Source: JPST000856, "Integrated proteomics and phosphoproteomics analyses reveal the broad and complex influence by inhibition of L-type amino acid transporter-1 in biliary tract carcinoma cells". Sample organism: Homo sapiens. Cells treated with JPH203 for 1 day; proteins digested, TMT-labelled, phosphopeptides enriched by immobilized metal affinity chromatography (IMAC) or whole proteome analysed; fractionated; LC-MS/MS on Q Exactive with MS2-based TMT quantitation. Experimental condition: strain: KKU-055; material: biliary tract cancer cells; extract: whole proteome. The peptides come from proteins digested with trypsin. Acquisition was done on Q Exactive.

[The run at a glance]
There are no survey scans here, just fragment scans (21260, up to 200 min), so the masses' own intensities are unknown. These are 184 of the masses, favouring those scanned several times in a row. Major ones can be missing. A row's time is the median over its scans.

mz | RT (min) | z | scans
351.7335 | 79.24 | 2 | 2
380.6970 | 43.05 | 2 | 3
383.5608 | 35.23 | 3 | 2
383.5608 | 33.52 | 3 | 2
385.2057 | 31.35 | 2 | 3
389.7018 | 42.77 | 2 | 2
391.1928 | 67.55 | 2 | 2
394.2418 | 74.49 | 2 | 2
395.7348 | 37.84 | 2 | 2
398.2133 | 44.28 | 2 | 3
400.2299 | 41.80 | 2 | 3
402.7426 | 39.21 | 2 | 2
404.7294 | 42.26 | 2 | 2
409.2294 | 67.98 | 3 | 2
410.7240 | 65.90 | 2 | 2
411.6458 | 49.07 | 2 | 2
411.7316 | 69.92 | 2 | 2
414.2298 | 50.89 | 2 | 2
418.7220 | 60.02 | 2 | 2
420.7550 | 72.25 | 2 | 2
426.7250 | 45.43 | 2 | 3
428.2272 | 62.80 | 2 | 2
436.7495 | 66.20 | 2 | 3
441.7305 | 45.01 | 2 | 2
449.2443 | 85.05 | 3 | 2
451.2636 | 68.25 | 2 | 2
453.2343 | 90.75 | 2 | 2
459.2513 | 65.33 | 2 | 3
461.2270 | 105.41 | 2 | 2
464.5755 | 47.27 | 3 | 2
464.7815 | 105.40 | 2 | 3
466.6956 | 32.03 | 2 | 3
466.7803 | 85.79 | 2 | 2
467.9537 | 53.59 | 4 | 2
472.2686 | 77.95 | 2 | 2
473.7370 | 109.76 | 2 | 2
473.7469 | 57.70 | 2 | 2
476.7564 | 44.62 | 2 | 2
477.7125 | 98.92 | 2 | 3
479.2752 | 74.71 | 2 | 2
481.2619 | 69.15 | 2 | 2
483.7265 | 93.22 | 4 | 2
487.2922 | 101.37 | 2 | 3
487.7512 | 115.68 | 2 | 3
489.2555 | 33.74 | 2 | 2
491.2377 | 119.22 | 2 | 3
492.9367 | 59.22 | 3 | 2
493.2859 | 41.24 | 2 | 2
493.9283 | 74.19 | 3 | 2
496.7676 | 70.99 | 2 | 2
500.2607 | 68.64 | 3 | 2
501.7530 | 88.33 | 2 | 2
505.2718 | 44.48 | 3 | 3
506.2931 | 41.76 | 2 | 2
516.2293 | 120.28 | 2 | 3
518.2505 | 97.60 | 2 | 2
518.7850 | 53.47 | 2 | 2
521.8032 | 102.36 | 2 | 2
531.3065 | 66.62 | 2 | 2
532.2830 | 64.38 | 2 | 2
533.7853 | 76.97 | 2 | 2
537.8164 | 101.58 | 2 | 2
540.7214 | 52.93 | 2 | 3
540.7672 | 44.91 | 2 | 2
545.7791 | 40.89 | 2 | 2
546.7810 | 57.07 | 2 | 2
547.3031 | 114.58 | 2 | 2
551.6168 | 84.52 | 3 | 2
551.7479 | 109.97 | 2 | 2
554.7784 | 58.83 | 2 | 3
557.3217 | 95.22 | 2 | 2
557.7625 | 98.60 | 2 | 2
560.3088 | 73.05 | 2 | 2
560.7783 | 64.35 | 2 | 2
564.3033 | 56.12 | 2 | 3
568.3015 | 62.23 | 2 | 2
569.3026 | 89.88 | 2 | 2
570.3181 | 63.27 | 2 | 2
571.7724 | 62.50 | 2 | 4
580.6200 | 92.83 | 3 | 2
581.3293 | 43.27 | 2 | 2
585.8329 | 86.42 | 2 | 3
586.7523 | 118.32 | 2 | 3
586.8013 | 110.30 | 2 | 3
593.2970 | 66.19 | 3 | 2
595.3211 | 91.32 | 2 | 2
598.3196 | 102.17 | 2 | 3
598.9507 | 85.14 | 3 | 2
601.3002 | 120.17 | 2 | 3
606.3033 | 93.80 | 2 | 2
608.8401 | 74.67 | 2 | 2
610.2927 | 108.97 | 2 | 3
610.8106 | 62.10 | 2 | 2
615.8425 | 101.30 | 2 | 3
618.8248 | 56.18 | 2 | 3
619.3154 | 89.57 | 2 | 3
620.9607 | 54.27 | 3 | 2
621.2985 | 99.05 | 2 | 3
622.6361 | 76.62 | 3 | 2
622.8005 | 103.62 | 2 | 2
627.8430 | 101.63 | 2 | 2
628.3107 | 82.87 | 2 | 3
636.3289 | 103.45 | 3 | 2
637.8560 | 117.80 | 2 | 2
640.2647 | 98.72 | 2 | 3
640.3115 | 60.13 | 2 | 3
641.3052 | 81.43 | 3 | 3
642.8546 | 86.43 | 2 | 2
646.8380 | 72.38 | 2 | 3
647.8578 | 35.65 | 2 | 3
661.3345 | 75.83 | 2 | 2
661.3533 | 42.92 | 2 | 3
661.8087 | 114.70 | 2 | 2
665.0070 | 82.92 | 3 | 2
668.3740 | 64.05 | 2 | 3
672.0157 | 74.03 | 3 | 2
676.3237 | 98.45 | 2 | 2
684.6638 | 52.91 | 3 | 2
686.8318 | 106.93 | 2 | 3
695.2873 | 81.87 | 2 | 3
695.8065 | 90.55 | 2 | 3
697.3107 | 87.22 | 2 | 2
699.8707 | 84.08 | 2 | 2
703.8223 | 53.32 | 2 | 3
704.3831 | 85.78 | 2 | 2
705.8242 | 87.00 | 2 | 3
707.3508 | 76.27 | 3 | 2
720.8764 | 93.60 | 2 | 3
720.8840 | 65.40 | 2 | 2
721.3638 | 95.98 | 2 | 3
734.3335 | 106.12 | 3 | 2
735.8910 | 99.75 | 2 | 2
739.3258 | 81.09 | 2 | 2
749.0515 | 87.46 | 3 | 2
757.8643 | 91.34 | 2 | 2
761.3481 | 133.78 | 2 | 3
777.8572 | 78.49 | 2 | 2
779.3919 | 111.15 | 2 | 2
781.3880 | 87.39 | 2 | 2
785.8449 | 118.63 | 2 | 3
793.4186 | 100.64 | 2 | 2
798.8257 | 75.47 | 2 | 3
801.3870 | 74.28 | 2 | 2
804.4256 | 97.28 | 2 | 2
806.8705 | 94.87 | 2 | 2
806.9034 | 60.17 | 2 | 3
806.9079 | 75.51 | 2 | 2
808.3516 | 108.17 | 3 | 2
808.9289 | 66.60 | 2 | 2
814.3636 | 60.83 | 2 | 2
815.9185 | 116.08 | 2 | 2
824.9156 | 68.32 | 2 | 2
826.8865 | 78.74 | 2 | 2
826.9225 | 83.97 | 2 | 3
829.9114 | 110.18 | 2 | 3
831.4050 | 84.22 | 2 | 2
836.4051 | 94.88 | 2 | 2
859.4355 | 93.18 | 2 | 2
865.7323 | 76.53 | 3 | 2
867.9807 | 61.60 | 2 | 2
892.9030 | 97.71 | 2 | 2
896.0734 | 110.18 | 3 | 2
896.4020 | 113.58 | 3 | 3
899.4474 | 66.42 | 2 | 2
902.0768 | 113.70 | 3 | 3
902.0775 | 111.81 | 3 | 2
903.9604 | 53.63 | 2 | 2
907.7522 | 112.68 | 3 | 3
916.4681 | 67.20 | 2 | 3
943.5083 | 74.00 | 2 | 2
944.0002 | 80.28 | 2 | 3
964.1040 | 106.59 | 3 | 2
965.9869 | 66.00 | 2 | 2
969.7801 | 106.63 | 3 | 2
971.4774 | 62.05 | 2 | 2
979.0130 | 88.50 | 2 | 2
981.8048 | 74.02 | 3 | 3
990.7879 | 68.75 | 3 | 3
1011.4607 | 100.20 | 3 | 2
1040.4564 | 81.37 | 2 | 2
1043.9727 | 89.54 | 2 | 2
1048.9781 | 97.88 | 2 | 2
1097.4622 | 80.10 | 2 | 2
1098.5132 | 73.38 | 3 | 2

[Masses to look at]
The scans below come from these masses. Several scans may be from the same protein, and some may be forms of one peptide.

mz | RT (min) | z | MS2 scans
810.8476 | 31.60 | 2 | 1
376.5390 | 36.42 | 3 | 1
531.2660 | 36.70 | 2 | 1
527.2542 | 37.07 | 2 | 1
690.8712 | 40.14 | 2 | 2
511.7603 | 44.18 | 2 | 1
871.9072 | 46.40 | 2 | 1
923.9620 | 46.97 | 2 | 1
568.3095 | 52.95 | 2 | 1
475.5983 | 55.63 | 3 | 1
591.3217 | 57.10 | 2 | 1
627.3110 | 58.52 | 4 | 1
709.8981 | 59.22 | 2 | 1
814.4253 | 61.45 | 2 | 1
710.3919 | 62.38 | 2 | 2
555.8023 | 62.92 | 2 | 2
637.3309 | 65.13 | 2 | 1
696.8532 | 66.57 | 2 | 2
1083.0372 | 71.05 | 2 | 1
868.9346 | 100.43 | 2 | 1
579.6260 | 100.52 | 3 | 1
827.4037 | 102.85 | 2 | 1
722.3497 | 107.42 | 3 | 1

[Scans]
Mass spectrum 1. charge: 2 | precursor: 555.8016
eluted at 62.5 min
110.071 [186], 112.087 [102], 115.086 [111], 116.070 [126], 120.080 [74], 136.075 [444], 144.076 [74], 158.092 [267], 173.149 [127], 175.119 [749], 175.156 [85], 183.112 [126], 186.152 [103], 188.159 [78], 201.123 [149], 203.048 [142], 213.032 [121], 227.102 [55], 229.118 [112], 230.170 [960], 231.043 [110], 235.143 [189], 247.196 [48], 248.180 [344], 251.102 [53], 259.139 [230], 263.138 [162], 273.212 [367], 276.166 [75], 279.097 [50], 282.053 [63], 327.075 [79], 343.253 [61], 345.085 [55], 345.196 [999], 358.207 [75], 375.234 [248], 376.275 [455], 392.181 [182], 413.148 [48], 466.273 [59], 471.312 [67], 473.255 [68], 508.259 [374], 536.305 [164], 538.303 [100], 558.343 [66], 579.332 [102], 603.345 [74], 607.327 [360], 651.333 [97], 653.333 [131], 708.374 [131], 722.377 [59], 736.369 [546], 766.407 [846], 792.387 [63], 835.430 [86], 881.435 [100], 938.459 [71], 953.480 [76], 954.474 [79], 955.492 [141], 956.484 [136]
Leading candidate: [+229.1629]-N[+0.9840]YVEVTR - 99%
Source protein: Metaxin-1 (MTX1, Q13505)
Peak labels: R-NH3 immonium (112.087); Y immonium (136.075); y1-NH3 (158.092); y1 (175.119); internal VT-H2O (183.112); internal VT (201.123); internal VE (229.118); tag ion (230.170); internal YV-CO (235.143); y2-NH3 (259.139); internal YV (263.138); y2 (276.166); b1 (345.196); y3-NH3 (358.207); y3 (375.234); internal YVE (392.181); b2 (508.259); a3 (579.332); y5 (603.345); b3 (607.327); a4 (708.374); b4 (736.369); y6 (766.407); b5 (835.430)

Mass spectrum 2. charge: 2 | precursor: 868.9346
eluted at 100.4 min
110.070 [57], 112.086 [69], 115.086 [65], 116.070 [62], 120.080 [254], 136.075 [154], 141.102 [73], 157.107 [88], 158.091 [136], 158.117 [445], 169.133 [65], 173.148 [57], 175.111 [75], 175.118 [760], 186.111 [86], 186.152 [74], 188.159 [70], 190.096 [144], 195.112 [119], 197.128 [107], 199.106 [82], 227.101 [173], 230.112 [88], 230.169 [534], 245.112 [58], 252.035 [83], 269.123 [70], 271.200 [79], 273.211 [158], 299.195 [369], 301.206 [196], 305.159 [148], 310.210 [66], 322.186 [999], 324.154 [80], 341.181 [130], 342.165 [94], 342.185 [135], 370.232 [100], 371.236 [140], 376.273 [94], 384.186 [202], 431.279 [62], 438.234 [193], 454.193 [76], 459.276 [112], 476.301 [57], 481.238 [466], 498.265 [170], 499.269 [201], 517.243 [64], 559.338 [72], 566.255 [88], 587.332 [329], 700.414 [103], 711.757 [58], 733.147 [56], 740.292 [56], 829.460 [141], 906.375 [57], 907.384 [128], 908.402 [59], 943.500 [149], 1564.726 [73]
Leading candidate: [+229.1629]-AGTQIENIDEDFR - 99%
Source protein: Alpha-actinin-4 (ACTN4, O43707)
Peak labels: R-NH3 immonium (112.086); F immonium (120.080); y1-H2O (157.107); y1-NH3 (158.091); y1 (175.118); tag ion (230.169); a1 (273.211); b1 (301.206); y2-NH3 (305.159); y2 (322.186); a3 (431.279); b3 (459.276); a4 (559.338); y4 (566.255); b4 (587.332); b5 (700.414); b6 (829.460); y7 (908.402); b7 (943.500)

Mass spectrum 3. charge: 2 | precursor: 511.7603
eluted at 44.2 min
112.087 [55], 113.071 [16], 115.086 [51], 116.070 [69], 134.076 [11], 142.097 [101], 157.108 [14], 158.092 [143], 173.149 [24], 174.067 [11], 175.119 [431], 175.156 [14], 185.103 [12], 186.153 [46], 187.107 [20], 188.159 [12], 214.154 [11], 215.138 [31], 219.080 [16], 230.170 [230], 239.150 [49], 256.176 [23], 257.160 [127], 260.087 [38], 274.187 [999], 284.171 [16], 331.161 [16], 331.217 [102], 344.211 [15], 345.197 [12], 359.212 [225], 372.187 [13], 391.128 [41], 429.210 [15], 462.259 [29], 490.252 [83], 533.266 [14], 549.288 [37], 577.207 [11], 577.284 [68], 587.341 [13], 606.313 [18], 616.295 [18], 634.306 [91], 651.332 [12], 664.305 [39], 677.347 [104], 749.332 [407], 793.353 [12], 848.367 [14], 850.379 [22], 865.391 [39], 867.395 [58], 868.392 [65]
Leading candidate: [+229.1629]-EMSGDVR - 99%
Source protein: Annexin A6 (ANXA6, P08133)
Peak labels: R-NH3 immonium (112.087); y1-H2O (157.108); y1-NH3 (158.092); y1 (175.119); internal MS (219.080); tag ion (230.170); y2-H2O (256.176); y2-NH3 (257.160); internal SGD (260.087); y2 (274.187); a1 (331.217); b1 (359.212); y3-NH3 (372.187); internal MSGD (391.128); y4-NH3 (429.210); a2 (462.259); b2 (490.252); y5 (533.266); a3 (549.288); b3 (577.284); a4 (606.313); b4-H2O (616.295); b4 (634.306); y6 (664.305); b5 (749.332)

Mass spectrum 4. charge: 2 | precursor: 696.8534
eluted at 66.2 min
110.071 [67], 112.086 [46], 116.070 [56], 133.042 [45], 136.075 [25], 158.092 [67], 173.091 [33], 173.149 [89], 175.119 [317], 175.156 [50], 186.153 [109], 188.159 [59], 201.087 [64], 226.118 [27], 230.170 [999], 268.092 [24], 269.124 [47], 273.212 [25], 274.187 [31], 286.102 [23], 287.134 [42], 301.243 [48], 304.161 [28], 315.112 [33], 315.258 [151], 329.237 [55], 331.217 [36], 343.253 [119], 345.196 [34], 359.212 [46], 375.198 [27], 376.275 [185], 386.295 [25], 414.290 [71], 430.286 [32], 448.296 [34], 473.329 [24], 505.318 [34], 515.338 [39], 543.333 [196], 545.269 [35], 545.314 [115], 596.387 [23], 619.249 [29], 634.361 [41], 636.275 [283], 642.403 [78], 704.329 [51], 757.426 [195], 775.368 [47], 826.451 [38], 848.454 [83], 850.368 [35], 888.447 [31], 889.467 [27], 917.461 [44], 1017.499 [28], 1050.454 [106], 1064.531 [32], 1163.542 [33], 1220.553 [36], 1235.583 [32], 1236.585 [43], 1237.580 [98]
Leading candidate: [+229.1629]-IAEVDC[+57.0215]TAER - 99%
Source protein: Thioredoxin domain-containing protein 5 (TXNDC5, Q8NBS9)
Peak labels: R-NH3 immonium (112.086); C(cam) immonium (133.042); y1-NH3 (158.092); y1 (175.119); tag ion (230.170); y2-NH3 (287.134); y2 (304.161); a1 (315.258); b1 (343.253); y3 (375.198); a2 (386.295); b2 (414.290); a3 (515.338); b3 (543.333); y5-NH3 (619.249); y5 (636.275); b4 (642.403); b5 (757.426); y7 (850.368); a6 (889.467); b6 (917.461); y9 (1050.454)

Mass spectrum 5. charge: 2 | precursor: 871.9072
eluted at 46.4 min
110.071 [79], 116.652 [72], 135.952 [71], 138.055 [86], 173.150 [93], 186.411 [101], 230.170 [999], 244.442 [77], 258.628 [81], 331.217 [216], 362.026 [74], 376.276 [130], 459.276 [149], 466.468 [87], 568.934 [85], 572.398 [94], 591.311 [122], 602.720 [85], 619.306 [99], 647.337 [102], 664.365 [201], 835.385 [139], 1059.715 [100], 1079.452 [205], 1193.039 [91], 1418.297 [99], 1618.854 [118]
Leading candidate: [+229.1629]-TQC[+57.0215]SEEDQC[+57.0215]K[+229.1629] - 99%
Source protein: Protein fem-1 homolog B (FEM1B, Q9UK73)
Peak labels: tag ion (230.170); b1 (331.217); y1 (376.276); b2 (459.276); a3 (591.311); b3 (619.306); y3-NH3 (647.337); y3 (664.365); b5 (835.385); b7 (1079.452)

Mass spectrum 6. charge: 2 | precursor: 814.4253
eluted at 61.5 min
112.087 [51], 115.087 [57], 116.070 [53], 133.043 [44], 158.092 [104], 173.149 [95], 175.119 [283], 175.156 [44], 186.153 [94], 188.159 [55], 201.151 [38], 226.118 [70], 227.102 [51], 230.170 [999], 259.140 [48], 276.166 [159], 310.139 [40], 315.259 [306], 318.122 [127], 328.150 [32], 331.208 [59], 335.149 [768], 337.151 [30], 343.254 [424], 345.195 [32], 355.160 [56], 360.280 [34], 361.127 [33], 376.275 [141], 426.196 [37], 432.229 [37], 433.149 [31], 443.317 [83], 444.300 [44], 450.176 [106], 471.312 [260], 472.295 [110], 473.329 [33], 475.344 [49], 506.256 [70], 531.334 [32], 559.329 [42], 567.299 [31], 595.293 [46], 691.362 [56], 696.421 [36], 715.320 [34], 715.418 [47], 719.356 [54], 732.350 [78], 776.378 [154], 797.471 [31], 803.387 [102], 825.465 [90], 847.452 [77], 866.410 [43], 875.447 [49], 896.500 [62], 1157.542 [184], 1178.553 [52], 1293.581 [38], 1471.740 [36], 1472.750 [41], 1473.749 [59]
Leading candidate: [+229.1629]-LQPQEAPETETR - 99%
Source protein: Tonsoku-like protein (TONSL, Q96HA7)
Peak labels: R-NH3 immonium (112.087); y1-NH3 (158.092); y1 (175.119); tag ion (230.170); y2-NH3 (259.140); y2 (276.166); internal PET-H2O (310.139); a1 (315.259); internal PET (328.150); internal PQE-H2O (337.151); b1 (343.254); internal PQE (355.160); internal PQEA (426.196); a2 (443.317); b2 (471.312); y4 (506.256); b4 (696.421); y6-NH3 (715.320); y6 (732.350); a5 (797.471); y7 (803.387); b5 (825.465); b6 (896.500); y10 (1157.542)

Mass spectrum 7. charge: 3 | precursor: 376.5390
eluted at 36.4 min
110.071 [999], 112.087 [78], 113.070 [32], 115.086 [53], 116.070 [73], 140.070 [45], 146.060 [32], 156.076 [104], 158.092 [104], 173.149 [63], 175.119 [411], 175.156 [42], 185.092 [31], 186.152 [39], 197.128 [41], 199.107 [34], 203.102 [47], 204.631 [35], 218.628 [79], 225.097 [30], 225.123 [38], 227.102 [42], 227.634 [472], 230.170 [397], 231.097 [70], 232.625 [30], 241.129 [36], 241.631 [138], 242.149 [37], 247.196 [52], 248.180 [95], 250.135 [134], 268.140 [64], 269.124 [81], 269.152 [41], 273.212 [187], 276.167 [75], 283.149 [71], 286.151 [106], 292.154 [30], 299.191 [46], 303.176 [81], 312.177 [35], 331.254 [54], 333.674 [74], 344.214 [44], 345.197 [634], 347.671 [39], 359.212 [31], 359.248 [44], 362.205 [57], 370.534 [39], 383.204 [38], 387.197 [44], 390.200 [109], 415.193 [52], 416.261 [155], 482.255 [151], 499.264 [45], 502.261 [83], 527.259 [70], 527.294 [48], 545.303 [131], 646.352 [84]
Leading candidate: [+229.1629]-N[+0.9840]HTELQR - 99%
Source protein: Tonsoku-like protein (TONSL, Q96HA7)
Peak labels: H immonium (110.071); R-NH3 immonium (112.087); y1-NH3 (158.092); y1 (175.119); internal TE-CO (203.102); tag ion (230.170); internal TE (231.097); b2-H2O++ (232.625); b2++ (241.631); internal LQ (242.149); b3-H2O++ (283.149); y2-NH3 (286.151); b3++ (292.154); y2 (303.176); b1 (345.197); b4-H2O++ (347.671); precursor-H2O+++ (370.534); y6-H2O++ (383.204); y3 (416.261); b2 (482.255); y4-H2O (527.294); y4 (545.303); y5 (646.352)

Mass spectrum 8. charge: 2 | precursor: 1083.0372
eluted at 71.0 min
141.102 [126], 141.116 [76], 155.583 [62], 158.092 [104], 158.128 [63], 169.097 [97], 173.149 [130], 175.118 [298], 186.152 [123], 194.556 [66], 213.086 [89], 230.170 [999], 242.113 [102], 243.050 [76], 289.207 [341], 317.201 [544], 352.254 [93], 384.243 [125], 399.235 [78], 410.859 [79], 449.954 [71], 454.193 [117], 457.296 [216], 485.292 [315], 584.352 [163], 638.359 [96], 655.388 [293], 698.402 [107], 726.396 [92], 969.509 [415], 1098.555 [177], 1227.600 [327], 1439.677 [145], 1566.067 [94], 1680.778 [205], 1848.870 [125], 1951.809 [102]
Leading candidate: [+229.1629]-SPAPGSPDEEGGAEAPAAGIR - 90%
Source protein: Synemin (SYNM, O15061)
Peak labels: internal PA-CO (141.102); y1-NH3 (158.092); internal PA (169.097); y1 (175.118); internal PD (213.086); tag ion (230.170); internal PGS (242.113); a1 (289.207); b1 (317.201); y4-NH3 (399.235); internal PGSPD (454.193); a3 (457.296); b3 (485.292); y6 (584.352); y7-NH3 (638.359); y7 (655.388); a6 (698.402); b6 (726.396); y11 (969.509); y12 (1098.555); y13 (1227.600); y15 (1439.677); y18 (1680.778); y20 (1848.870)

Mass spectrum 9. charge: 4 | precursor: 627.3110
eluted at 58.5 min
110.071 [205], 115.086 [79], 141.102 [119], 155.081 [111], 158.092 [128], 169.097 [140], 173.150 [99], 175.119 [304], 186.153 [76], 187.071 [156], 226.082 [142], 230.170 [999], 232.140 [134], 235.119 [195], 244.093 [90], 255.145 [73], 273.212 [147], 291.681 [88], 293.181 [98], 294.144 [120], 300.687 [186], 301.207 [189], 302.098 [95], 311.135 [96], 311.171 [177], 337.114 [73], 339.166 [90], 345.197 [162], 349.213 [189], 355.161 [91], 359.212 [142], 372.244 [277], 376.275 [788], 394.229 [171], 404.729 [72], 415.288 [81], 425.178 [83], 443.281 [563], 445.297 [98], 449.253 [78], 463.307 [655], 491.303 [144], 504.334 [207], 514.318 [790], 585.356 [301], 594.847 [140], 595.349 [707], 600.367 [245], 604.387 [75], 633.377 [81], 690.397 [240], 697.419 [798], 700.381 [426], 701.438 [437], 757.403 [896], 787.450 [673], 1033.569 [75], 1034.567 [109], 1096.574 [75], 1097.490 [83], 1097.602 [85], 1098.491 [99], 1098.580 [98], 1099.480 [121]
Leading candidate: [+229.1629]-AAAAADGPPAADGEDGQDPHSK[+229.1629] - 99%
Source protein: Thioredoxin domain-containing protein 5 (TXNDC5, Q8NBS9)
Peak labels: H immonium (110.071); internal PA-CO (141.102); internal GP (155.081); internal PA (169.097); internal AD (187.071); tag ion (230.170); internal PH (235.119); internal QD (244.093); a1 (273.212); y3-H2O++ (291.681); y3++ (300.687); b1 (301.207); internal DGE (302.098); y4++ (349.213); internal PAAD (355.161); b2 (372.244); y1 (376.275); a3 (415.288); b3 (443.281); y2-H2O (445.297); y2 (463.307); b4 (514.318); b5 (585.356); y3 (600.367); y4 (697.419); b6 (700.381); b7 (757.403)

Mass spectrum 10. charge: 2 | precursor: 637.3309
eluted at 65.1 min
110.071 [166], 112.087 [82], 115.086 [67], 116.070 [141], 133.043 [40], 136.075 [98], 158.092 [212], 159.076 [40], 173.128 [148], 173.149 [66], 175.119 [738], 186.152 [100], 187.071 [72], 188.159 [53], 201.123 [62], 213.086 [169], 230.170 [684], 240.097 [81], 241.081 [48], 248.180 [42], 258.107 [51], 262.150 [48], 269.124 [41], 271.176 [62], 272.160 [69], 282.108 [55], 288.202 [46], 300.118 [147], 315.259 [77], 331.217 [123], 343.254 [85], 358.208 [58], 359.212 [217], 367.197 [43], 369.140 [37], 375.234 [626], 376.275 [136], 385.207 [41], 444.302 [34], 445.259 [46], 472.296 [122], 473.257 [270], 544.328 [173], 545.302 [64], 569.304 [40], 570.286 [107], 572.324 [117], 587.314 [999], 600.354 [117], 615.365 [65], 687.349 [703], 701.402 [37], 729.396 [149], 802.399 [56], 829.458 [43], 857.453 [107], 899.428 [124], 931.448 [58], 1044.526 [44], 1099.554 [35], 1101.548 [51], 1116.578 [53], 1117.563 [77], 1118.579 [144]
Leading candidate: [+229.1629]-ENVDPDSLR - 99%
Source protein: Schlafen family member 11 (SLFN11, Q7Z7L1)
Peak labels: R-NH3 immonium (112.087); y1-NH3 (158.092); internal SL-CO (173.128); y1 (175.119); internal SL (201.123); internal DP (213.086); tag ion (230.170); y2-NH3 (271.176); internal PDS-H2O (282.108); y2 (288.202); internal PDS (300.118); a1 (331.217); y3-NH3 (358.208); b1 (359.212); y3 (375.234); a2 (445.259); b2 (473.257); a3 (544.328); y5-H2O (569.304); y5-NH3 (570.286); b3 (572.324); y5 (587.314); b4 (687.349); b6 (899.428); b8 (1099.554)

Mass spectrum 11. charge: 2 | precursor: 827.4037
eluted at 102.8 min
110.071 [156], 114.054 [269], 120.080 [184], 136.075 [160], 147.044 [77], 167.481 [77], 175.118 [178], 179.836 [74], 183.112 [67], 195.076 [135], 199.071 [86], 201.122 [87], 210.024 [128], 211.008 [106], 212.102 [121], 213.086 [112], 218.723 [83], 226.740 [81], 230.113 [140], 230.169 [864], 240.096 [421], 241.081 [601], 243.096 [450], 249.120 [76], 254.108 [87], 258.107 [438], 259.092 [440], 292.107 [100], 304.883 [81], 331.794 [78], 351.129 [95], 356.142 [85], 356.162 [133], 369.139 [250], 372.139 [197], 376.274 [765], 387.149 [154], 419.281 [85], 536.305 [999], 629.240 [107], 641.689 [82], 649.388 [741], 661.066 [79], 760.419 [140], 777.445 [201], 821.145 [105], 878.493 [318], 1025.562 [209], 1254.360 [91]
Leading candidate: [+42.0106]-AEEQEFTQLC[+57.0215]K[+229.1629] - 99%
Source protein: Kelch-like protein 22 (KLHL22, Q53GT1)
Peak labels: b1 (114.054); F immonium (120.080); internal TQ-H2O (212.102); internal TQ (230.113); tag ion (230.169); internal EQ-H2O (240.096); internal EE-H2O (241.081); b2 (243.096); internal FT (249.120); internal EQ (258.107); internal EE (259.092); internal EEQ-H2O (369.139); b3 (372.139); y1 (376.274); internal EEQ (387.149); y2 (536.305); b5 (629.240); y3 (649.388); y4-NH3 (760.419); y4 (777.445); y5 (878.493); y6 (1025.562)

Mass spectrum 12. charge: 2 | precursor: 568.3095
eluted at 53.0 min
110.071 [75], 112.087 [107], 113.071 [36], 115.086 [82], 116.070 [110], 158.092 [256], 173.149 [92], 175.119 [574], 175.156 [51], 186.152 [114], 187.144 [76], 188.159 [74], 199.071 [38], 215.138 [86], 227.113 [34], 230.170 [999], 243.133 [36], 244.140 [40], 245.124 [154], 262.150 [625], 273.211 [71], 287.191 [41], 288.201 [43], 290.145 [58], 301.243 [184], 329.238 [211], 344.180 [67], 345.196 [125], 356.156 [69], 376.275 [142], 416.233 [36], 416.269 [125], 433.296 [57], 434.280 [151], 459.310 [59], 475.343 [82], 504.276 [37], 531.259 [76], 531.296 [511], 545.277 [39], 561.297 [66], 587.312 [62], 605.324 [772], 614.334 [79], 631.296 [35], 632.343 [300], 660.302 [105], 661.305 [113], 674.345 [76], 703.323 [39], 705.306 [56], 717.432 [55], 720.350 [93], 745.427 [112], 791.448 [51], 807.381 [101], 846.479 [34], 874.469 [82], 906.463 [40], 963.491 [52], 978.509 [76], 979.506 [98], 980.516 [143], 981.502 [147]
Leading candidate: [+229.1629]-VSN[+0.9840]TLESR - 99%
Source protein: V-type proton ATPase subunit E 1 (ATP6V1E1, P36543) (or a close relative)
Peak labels: R-NH3 immonium (112.087); y1-NH3 (158.092); y1 (175.119); internal TL-CO (187.144); internal TL (215.138); tag ion (230.170); internal LE (243.133); y2-H2O (244.140); y2-NH3 (245.124); y2 (262.150); a1 (301.243); b1 (329.238); internal TLE (344.180); b2 (416.269); y4 (504.276); b3 (531.296); y5-H2O (587.312); y5 (605.324); b4-H2O (614.334); b4 (632.343); y6-NH3 (703.323); a5 (717.432); y6 (720.350); b5 (745.427); y7 (807.381); a6 (846.479); b6 (874.469)

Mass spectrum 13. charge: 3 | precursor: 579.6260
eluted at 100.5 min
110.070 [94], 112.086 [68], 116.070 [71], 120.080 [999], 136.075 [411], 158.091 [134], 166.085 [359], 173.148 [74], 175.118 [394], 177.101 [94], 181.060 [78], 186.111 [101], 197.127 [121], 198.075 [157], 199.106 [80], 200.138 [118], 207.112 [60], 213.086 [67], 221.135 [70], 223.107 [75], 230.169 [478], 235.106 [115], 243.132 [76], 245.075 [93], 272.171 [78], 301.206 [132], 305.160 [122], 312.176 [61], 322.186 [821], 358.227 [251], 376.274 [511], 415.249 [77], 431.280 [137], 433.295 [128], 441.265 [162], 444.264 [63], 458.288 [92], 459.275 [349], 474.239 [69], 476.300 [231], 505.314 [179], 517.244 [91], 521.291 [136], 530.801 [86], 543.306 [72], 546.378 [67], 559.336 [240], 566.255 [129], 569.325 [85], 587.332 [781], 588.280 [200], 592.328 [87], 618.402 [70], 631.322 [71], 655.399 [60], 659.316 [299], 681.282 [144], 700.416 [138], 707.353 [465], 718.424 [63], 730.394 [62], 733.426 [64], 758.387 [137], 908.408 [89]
Same neutral mass as scan 2, in a different charge state and at about the same time. Shared peaks include scan 2's b1, b3, b4, b5, y1, y2, y4 and y7.
Leading candidate: [+229.1629]-AGTQIENIDEDFR - 99%
Source protein: Alpha-actinin-4 (ACTN4, O43707)
Peak labels: R-NH3 immonium (112.086); F immonium (120.080); y1-NH3 (158.091); y1 (175.118); tag ion (230.169); internal IE (243.132); internal DE (245.075); b1 (301.206); y2-NH3 (305.160); y2 (322.186); b2 (358.227); a3 (431.280); b3-H2O (441.265); b3 (459.275); a4 (559.336); y4 (566.255); b4-H2O (569.325); b4 (587.332); y5 (681.282); b5 (700.416); y7 (908.408)

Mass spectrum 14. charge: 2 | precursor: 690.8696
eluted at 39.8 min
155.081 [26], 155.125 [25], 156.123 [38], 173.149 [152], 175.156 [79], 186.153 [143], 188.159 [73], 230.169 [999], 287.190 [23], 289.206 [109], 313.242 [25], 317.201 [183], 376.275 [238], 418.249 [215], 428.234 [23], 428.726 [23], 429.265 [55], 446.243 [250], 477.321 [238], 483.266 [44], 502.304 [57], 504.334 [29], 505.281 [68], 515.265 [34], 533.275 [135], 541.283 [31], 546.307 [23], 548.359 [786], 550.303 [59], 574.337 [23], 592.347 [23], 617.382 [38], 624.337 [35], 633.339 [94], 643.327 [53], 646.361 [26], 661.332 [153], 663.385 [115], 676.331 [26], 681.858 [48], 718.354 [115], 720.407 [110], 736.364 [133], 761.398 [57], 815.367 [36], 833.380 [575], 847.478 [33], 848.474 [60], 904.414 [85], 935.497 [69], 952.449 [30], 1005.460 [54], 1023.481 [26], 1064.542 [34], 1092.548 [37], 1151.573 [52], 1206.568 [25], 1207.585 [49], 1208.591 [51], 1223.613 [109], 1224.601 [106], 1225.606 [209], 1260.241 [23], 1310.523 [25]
Leading candidate: [+229.1629]-SESQGN[+0.9840]ATK[+229.1629] - 99%
Source protein: Sister chromatid cohesion protein PDS5 homolog A (PDS5A, Q29RF7)
Peak labels: tag ion (230.169); a1 (289.206); b1 (317.201); y1 (376.275); a2 (418.249); b2-H2O (428.234); b2 (446.243); y2 (477.321); a3 (505.281); b3-H2O (515.265); b3 (533.275); y3 (548.359); a4 (633.339); b4-H2O (643.327); y4-NH3 (646.361); b4 (661.332); y4 (663.385); precursor-H2O++ (681.858); b5 (718.354); y5 (720.407); b6-H2O (815.367); b6 (833.380); b7 (904.414); y7 (935.497); b8 (1005.460); y8 (1064.542)

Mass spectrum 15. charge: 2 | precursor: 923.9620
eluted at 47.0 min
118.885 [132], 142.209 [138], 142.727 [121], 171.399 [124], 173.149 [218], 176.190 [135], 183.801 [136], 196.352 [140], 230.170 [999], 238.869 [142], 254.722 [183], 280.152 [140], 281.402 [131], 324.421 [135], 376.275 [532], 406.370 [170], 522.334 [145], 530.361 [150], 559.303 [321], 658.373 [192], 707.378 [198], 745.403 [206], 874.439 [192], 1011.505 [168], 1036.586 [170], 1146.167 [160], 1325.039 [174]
Leading candidate: [+229.1629]-TNNVSEHEDTDK[+229.1629] - 99%
Source protein: Coatomer subunit beta (COPB1, P53618)
Peak labels: tag ion (230.170); y1 (376.275); b3 (559.303); b4 (658.373); y4 (707.378); b5 (745.403); b6 (874.439); b7 (1011.505)

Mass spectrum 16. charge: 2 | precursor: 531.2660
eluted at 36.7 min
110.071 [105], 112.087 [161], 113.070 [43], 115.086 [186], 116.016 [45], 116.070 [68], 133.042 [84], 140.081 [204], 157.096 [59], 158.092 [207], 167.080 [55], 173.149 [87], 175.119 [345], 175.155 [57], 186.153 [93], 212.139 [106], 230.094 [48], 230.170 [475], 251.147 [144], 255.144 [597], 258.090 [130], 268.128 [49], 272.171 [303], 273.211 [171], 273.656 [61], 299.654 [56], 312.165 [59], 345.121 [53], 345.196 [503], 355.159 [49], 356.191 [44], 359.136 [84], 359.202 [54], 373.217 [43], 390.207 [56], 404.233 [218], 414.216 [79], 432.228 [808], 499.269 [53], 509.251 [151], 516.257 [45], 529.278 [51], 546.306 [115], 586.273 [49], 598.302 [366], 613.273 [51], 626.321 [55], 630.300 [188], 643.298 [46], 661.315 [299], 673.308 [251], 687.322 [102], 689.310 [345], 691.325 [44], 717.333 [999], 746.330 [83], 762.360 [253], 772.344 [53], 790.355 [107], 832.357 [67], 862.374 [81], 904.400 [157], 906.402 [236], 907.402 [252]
Leading candidate: [+229.1629]-DSPC[+57.0215]TPR - 99%
Source protein: Regulatory-associated protein of mTOR (RPTOR, Q8N122)
Peak labels: R-NH3 immonium (112.087); C(cam) immonium (133.042); y1-NH3 (158.092); y1 (175.119); internal PC[+57.0215]-CO (230.094); tag ion (230.170); y2-NH3 (255.144); internal PC[+57.0215] (258.090); y2 (272.171); internal SPC[+57.0215] (345.121); b1 (345.196); y3-NH3 (356.191); internal PC[+57.0215]T (359.136); y3 (373.217); a2 (404.233); b2-H2O (414.216); b2 (432.228); b3 (529.278); y5-NH3 (613.273); y5 (630.300); a4 (661.315); b4 (689.310); y6 (717.333); a5 (762.360); b5-H2O (772.344); b5 (790.355)

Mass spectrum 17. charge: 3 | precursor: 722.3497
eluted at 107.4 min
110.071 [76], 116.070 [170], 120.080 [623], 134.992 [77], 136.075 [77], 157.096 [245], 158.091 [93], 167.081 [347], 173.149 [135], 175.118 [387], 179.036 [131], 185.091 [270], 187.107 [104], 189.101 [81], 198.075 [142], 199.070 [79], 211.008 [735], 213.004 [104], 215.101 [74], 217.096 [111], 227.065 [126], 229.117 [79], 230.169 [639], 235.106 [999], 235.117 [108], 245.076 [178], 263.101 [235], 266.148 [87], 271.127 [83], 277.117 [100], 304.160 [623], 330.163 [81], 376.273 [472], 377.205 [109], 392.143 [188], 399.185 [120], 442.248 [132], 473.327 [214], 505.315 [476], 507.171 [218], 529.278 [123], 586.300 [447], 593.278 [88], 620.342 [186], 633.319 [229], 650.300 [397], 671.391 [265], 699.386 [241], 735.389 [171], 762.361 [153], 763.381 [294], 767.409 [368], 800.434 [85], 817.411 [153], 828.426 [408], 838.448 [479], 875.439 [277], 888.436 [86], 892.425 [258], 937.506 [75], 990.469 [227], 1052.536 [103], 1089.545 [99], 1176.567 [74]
Leading candidate: [+229.1629]-M[+15.9949]ESGIEPSVDLETLDER - 90%
Source protein: Glucose-induced degradation protein 8 homolog (GID8, Q9NWU2)
Peak labels: y1-NH3 (158.091); y1 (175.118); tag ion (230.169); y2 (304.160); internal TLD (330.163); b1 (377.205); internal PSVD (399.185); b2-CH4SO (442.248); b3-CH4SO (529.278); b4-CH4SO (586.300); b3 (593.278); y5 (633.319); b4 (650.300); b5-CH4SO (699.386); a5 (735.389); y6 (762.361); b5 (763.381); b6-CH4SO (828.426); y7 (875.439); b6 (892.425); y8 (990.469); y9 (1089.545); y10 (1176.567)

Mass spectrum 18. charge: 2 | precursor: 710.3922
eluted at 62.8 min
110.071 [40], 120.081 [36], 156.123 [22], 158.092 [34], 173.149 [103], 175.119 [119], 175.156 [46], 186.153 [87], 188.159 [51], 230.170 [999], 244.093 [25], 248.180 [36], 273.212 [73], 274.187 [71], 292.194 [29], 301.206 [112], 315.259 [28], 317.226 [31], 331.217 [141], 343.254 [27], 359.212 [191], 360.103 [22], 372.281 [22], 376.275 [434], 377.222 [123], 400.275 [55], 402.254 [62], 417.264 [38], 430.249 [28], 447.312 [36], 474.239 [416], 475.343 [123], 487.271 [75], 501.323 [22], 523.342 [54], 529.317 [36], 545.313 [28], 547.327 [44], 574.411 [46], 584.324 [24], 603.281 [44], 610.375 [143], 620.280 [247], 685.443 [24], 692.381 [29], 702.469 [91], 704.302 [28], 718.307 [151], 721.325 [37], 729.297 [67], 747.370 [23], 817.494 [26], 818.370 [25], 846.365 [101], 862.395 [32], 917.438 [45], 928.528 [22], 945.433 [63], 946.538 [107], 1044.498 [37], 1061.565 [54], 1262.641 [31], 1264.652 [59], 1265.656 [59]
Leading candidate: [+229.1629]-EN[+0.9840]EDQVVK[+229.1629] - 99%
Source protein: 2-hydroxyacyl-CoA lyase 2 (ILVBL, A1L0T0)
Peak labels: tag ion (230.170); a1 (331.217); b1 (359.212); internal N[+0.9840]ED (360.103); y1 (376.275); b2 (474.239); y2 (475.343); y3 (574.411); b3 (603.281); y4-NH3 (685.443); y4 (702.469); b4 (718.307); y5 (817.494); a5 (818.370); b5 (846.365); a6 (917.438); y6-H2O (928.528); b6 (945.433); y6 (946.538); b7 (1044.498); y7 (1061.565)

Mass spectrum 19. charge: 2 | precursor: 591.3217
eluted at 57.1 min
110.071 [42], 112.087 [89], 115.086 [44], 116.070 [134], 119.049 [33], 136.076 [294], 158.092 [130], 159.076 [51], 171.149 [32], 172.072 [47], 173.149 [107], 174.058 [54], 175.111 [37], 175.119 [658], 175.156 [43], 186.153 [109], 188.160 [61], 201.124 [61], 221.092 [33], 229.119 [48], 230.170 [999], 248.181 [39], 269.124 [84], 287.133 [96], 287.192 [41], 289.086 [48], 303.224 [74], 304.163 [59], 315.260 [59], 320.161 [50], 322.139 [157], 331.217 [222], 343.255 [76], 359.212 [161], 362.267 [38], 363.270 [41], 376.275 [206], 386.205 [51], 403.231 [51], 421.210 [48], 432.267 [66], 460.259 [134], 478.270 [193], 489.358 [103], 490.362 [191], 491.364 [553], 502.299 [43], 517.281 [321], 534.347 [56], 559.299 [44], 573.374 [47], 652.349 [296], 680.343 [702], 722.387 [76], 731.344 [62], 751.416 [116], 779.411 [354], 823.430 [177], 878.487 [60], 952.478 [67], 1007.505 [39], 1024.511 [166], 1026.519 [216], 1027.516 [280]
Leading candidate: [+229.1629]-ETGYVVER - 99%
Source protein: Bcl-2-associated transcription factor 1 (BCLAF1, Q9NYF8)
Peak labels: R-NH3 immonium (112.087); Y immonium (136.076); y1-NH3 (158.092); internal TG (159.076); y1 (175.119); internal VE-CO (201.124); internal GY (221.092); internal VE (229.119); tag ion (230.170); y2-NH3 (287.133); y2 (304.163); internal GYV (320.161); internal TGY (322.139); a1 (331.217); b1 (359.212); y3-NH3 (386.205); y3 (403.231); internal TGYV (421.210); a2 (432.267); b2 (460.259); y4 (502.299); b3 (517.281); a4 (652.349); b4 (680.343); y6 (722.387); a5 (751.416); b5 (779.411); y7 (823.430); b6 (878.487)

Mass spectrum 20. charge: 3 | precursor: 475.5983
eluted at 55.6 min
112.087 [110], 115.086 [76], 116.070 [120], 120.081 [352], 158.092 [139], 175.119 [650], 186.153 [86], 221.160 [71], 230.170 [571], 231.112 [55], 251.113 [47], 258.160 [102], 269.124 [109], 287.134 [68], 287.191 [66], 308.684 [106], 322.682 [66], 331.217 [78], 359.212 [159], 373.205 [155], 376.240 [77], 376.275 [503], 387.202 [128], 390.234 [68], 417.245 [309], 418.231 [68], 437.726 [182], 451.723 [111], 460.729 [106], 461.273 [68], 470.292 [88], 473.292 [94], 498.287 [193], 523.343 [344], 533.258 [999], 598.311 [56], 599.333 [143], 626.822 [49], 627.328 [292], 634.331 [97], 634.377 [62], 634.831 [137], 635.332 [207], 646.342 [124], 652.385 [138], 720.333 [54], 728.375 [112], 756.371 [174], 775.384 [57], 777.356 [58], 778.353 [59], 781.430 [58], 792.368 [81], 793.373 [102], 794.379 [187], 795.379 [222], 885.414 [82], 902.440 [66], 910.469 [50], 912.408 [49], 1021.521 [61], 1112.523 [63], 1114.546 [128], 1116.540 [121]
Leading candidate: [+229.1629]-EREEEFK[+229.1629] - 99%
Source protein: Bcl-2-associated transcription factor 1 (BCLAF1, Q9NYF8)
Peak labels: R-NH3 immonium (112.087); F immonium (120.081); tag ion (230.170); b2++ (258.160); b3++ (322.682); a1 (331.217); b1 (359.212); y1 (376.275); b4++ (387.202); b5++ (451.723); b2-NH3 (498.287); y2 (523.343); b3-NH3 (627.328); y3-H2O (634.377); y3 (652.385); b4-NH3 (756.371); y4 (781.430); b5-NH3 (885.414); b5 (902.440); y5 (910.469)

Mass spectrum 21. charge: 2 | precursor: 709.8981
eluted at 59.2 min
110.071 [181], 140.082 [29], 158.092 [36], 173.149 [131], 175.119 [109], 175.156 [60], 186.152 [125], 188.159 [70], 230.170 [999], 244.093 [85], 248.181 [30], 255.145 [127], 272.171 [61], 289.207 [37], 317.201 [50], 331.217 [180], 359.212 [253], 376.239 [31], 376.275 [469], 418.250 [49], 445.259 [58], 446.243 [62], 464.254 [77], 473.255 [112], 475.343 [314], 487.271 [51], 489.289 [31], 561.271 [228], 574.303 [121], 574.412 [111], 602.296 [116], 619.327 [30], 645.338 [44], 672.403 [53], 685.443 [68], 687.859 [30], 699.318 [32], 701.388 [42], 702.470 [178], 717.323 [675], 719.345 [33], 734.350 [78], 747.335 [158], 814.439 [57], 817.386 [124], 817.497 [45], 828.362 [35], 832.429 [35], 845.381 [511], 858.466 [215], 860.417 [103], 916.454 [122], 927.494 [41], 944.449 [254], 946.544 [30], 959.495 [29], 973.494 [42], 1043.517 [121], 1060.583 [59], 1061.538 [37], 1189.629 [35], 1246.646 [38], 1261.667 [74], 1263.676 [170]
Compared with scan 18, this peptide measures about 0.99 Da lighter. Recurring here: scan 18's b1, y1, y2, y3, y4, y5 and y6. Moved by the same mass: scan 18's b2 to 473.255, b3 to 602.296, b4 to 717.323, b5 to 845.381, b6 to 944.449.
Leading candidate: [+229.1629]-ENEDQVVK[+229.1629] - 99%
Source protein: 2-hydroxyacyl-CoA lyase 2 (ILVBL, A1L0T0)
Peak labels: tag ion (230.170); internal NE (244.093); a1 (331.217); b1 (359.212); y1 (376.275); a2 (445.259); b2 (473.255); y2 (475.343); a3 (574.303); y3 (574.412); b3 (602.296); y4-NH3 (685.443); b4-H2O (699.318); precursor-NH3++ (701.388); y4 (702.470); b4 (717.323); a5 (817.386); y5 (817.497); b5-NH3 (828.362); b5 (845.381); a6 (916.454); b6 (944.449); y6 (946.544); b7 (1043.517); y7 (1060.583)

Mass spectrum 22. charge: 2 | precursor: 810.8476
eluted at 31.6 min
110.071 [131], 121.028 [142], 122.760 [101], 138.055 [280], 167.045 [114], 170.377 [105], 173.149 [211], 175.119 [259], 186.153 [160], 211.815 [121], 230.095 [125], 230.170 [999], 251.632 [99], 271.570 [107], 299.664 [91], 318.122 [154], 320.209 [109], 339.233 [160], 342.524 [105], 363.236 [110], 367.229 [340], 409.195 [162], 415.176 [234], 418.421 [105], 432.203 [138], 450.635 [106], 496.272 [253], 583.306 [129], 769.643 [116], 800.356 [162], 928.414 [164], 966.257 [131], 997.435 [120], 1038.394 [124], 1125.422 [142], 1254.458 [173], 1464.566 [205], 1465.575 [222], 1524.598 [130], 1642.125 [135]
Leading candidate: [+229.1629]-HESC[+57.0215]GQC[+57.0215]TPC[+57.0215]R - 99%
Source protein: NADH dehydrogenase [ubiquinone] flavoprotein 1, mitochondrial (NDUFV1, P49821)
Peak labels: H immonium (110.071); y1 (175.119); tag ion (230.170); y2-NH3 (318.122); a1 (339.233); b1 (367.229); y3-NH3 (415.176); y3 (432.203); b2 (496.272); b3 (583.306); b5 (800.356); b6 (928.414); y8 (1038.394); y9 (1125.422); y10 (1254.458)

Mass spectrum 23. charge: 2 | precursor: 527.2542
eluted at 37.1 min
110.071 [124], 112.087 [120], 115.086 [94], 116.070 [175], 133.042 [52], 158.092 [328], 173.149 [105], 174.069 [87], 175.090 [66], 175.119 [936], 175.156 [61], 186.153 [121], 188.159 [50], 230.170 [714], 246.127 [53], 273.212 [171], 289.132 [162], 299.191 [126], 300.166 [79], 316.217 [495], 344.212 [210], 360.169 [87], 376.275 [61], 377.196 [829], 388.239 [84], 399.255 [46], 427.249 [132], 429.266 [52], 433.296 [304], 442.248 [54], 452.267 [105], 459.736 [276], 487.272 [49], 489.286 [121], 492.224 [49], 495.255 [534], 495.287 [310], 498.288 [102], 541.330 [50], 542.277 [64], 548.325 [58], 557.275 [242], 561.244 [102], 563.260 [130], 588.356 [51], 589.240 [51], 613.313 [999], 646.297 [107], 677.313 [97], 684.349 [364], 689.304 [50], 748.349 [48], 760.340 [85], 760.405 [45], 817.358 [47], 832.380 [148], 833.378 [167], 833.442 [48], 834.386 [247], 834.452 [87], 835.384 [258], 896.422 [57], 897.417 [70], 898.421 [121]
Leading candidate: [+229.1629]-NM[+15.9949]ADAMR - 99%
Source protein: ATP-citrate synthase (ACLY, P53396)
Peak labels: R-NH3 immonium (112.087); y1-NH3 (158.092); y1 (175.119); tag ion (230.170); y2-NH3 (289.132); a1 (316.217); b1 (344.212); y3-NH3 (360.169); y3 (377.196); b2-CH4SO (427.249); y4 (492.224); precursor-CH4SO++ (495.255); b3-CH4SO (498.288); y5 (563.260); b4-CH4SO (613.313); y6-CH4SO (646.297); b4 (677.313); b5-CH4SO (684.349); b5 (748.349)

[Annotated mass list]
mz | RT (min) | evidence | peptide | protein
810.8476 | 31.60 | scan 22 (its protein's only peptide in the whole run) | [+229.1629]-HESC[+57.0215]GQC[+57.0215]TPC[+57.0215]R | NDUFV1 (rests on one peptide)
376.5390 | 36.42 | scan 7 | [+229.1629]-N[+0.9840]HTELQR | TONSL
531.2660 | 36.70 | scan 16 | [+229.1629]-DSPC[+57.0215]TPR | RPTOR
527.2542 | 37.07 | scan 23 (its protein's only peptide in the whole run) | [+229.1629]-NM[+15.9949]ADAMR | ACLY (rests on one peptide)
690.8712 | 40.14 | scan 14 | [+229.1629]-SESQGN[+0.9840]ATK[+229.1629] | PDS5A
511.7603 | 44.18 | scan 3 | [+229.1629]-EMSGDVR | ANXA6
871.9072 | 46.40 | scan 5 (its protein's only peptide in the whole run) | [+229.1629]-TQC[+57.0215]SEEDQC[+57.0215]K[+229.1629] | FEM1B (rests on one peptide)
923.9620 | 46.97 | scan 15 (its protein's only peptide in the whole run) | [+229.1629]-TNNVSEHEDTDK[+229.1629] | COPB1 (rests on one peptide)
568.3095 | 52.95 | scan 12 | [+229.1629]-VSN[+0.9840]TLESR | ATP6V1E1 (or a close relative)
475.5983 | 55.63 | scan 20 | [+229.1629]-EREEEFK[+229.1629] | BCLAF1
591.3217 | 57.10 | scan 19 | [+229.1629]-ETGYVVER | BCLAF1
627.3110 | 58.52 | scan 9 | [+229.1629]-AAAAADGPPAADGEDGQDPHSK[+229.1629] | TXNDC5
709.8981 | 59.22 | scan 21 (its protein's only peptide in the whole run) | [+229.1629]-ENEDQVVK[+229.1629] | ILVBL (rests on one peptide)
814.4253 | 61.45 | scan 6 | [+229.1629]-LQPQEAPETETR | TONSL
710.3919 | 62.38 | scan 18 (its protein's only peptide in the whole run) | [+229.1629]-EN[+0.9840]EDQVVK[+229.1629] | ILVBL (rests on one peptide)
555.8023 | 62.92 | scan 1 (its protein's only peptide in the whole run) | [+229.1629]-N[+0.9840]YVEVTR | MTX1 (rests on one peptide)
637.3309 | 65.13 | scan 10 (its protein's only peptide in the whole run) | [+229.1629]-ENVDPDSLR | SLFN11 (rests on one peptide)
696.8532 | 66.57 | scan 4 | [+229.1629]-IAEVDC[+57.0215]TAER | TXNDC5
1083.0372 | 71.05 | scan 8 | [+229.1629]-SPAPGSPDEEGGAEAPAAGIR | SYNM
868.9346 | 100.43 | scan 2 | [+229.1629]-AGTQIENIDEDFR | ACTN4
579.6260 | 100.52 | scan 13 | [+229.1629]-AGTQIENIDEDFR | ACTN4
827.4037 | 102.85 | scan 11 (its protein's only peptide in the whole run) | [+42.0106]-AEEQEFTQLC[+57.0215]K[+229.1629] | KLHL22 (rests on one peptide)
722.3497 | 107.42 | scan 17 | [+229.1629]-M[+15.9949]ESGIEPSVDLETLDER | GID8

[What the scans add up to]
- Scans 4 and 9: 2 peptides of Thioredoxin domain-containing protein 5 (TXNDC5, Q8NBS9). These scans cover residues 42-63 and 376-385 of its 432 residues.
- Scans 6 and 7: 2 peptides of Tonsoku-like protein (TONSL, Q96HA7). These scans cover residues 102-108 and 444-455 of its 1378 residues.
- Scans 19 and 20: 2 peptides of Bcl-2-associated transcription factor 1 (BCLAF1, Q9NYF8). These scans cover residues 463-470 and 772-778 of its 920 residues.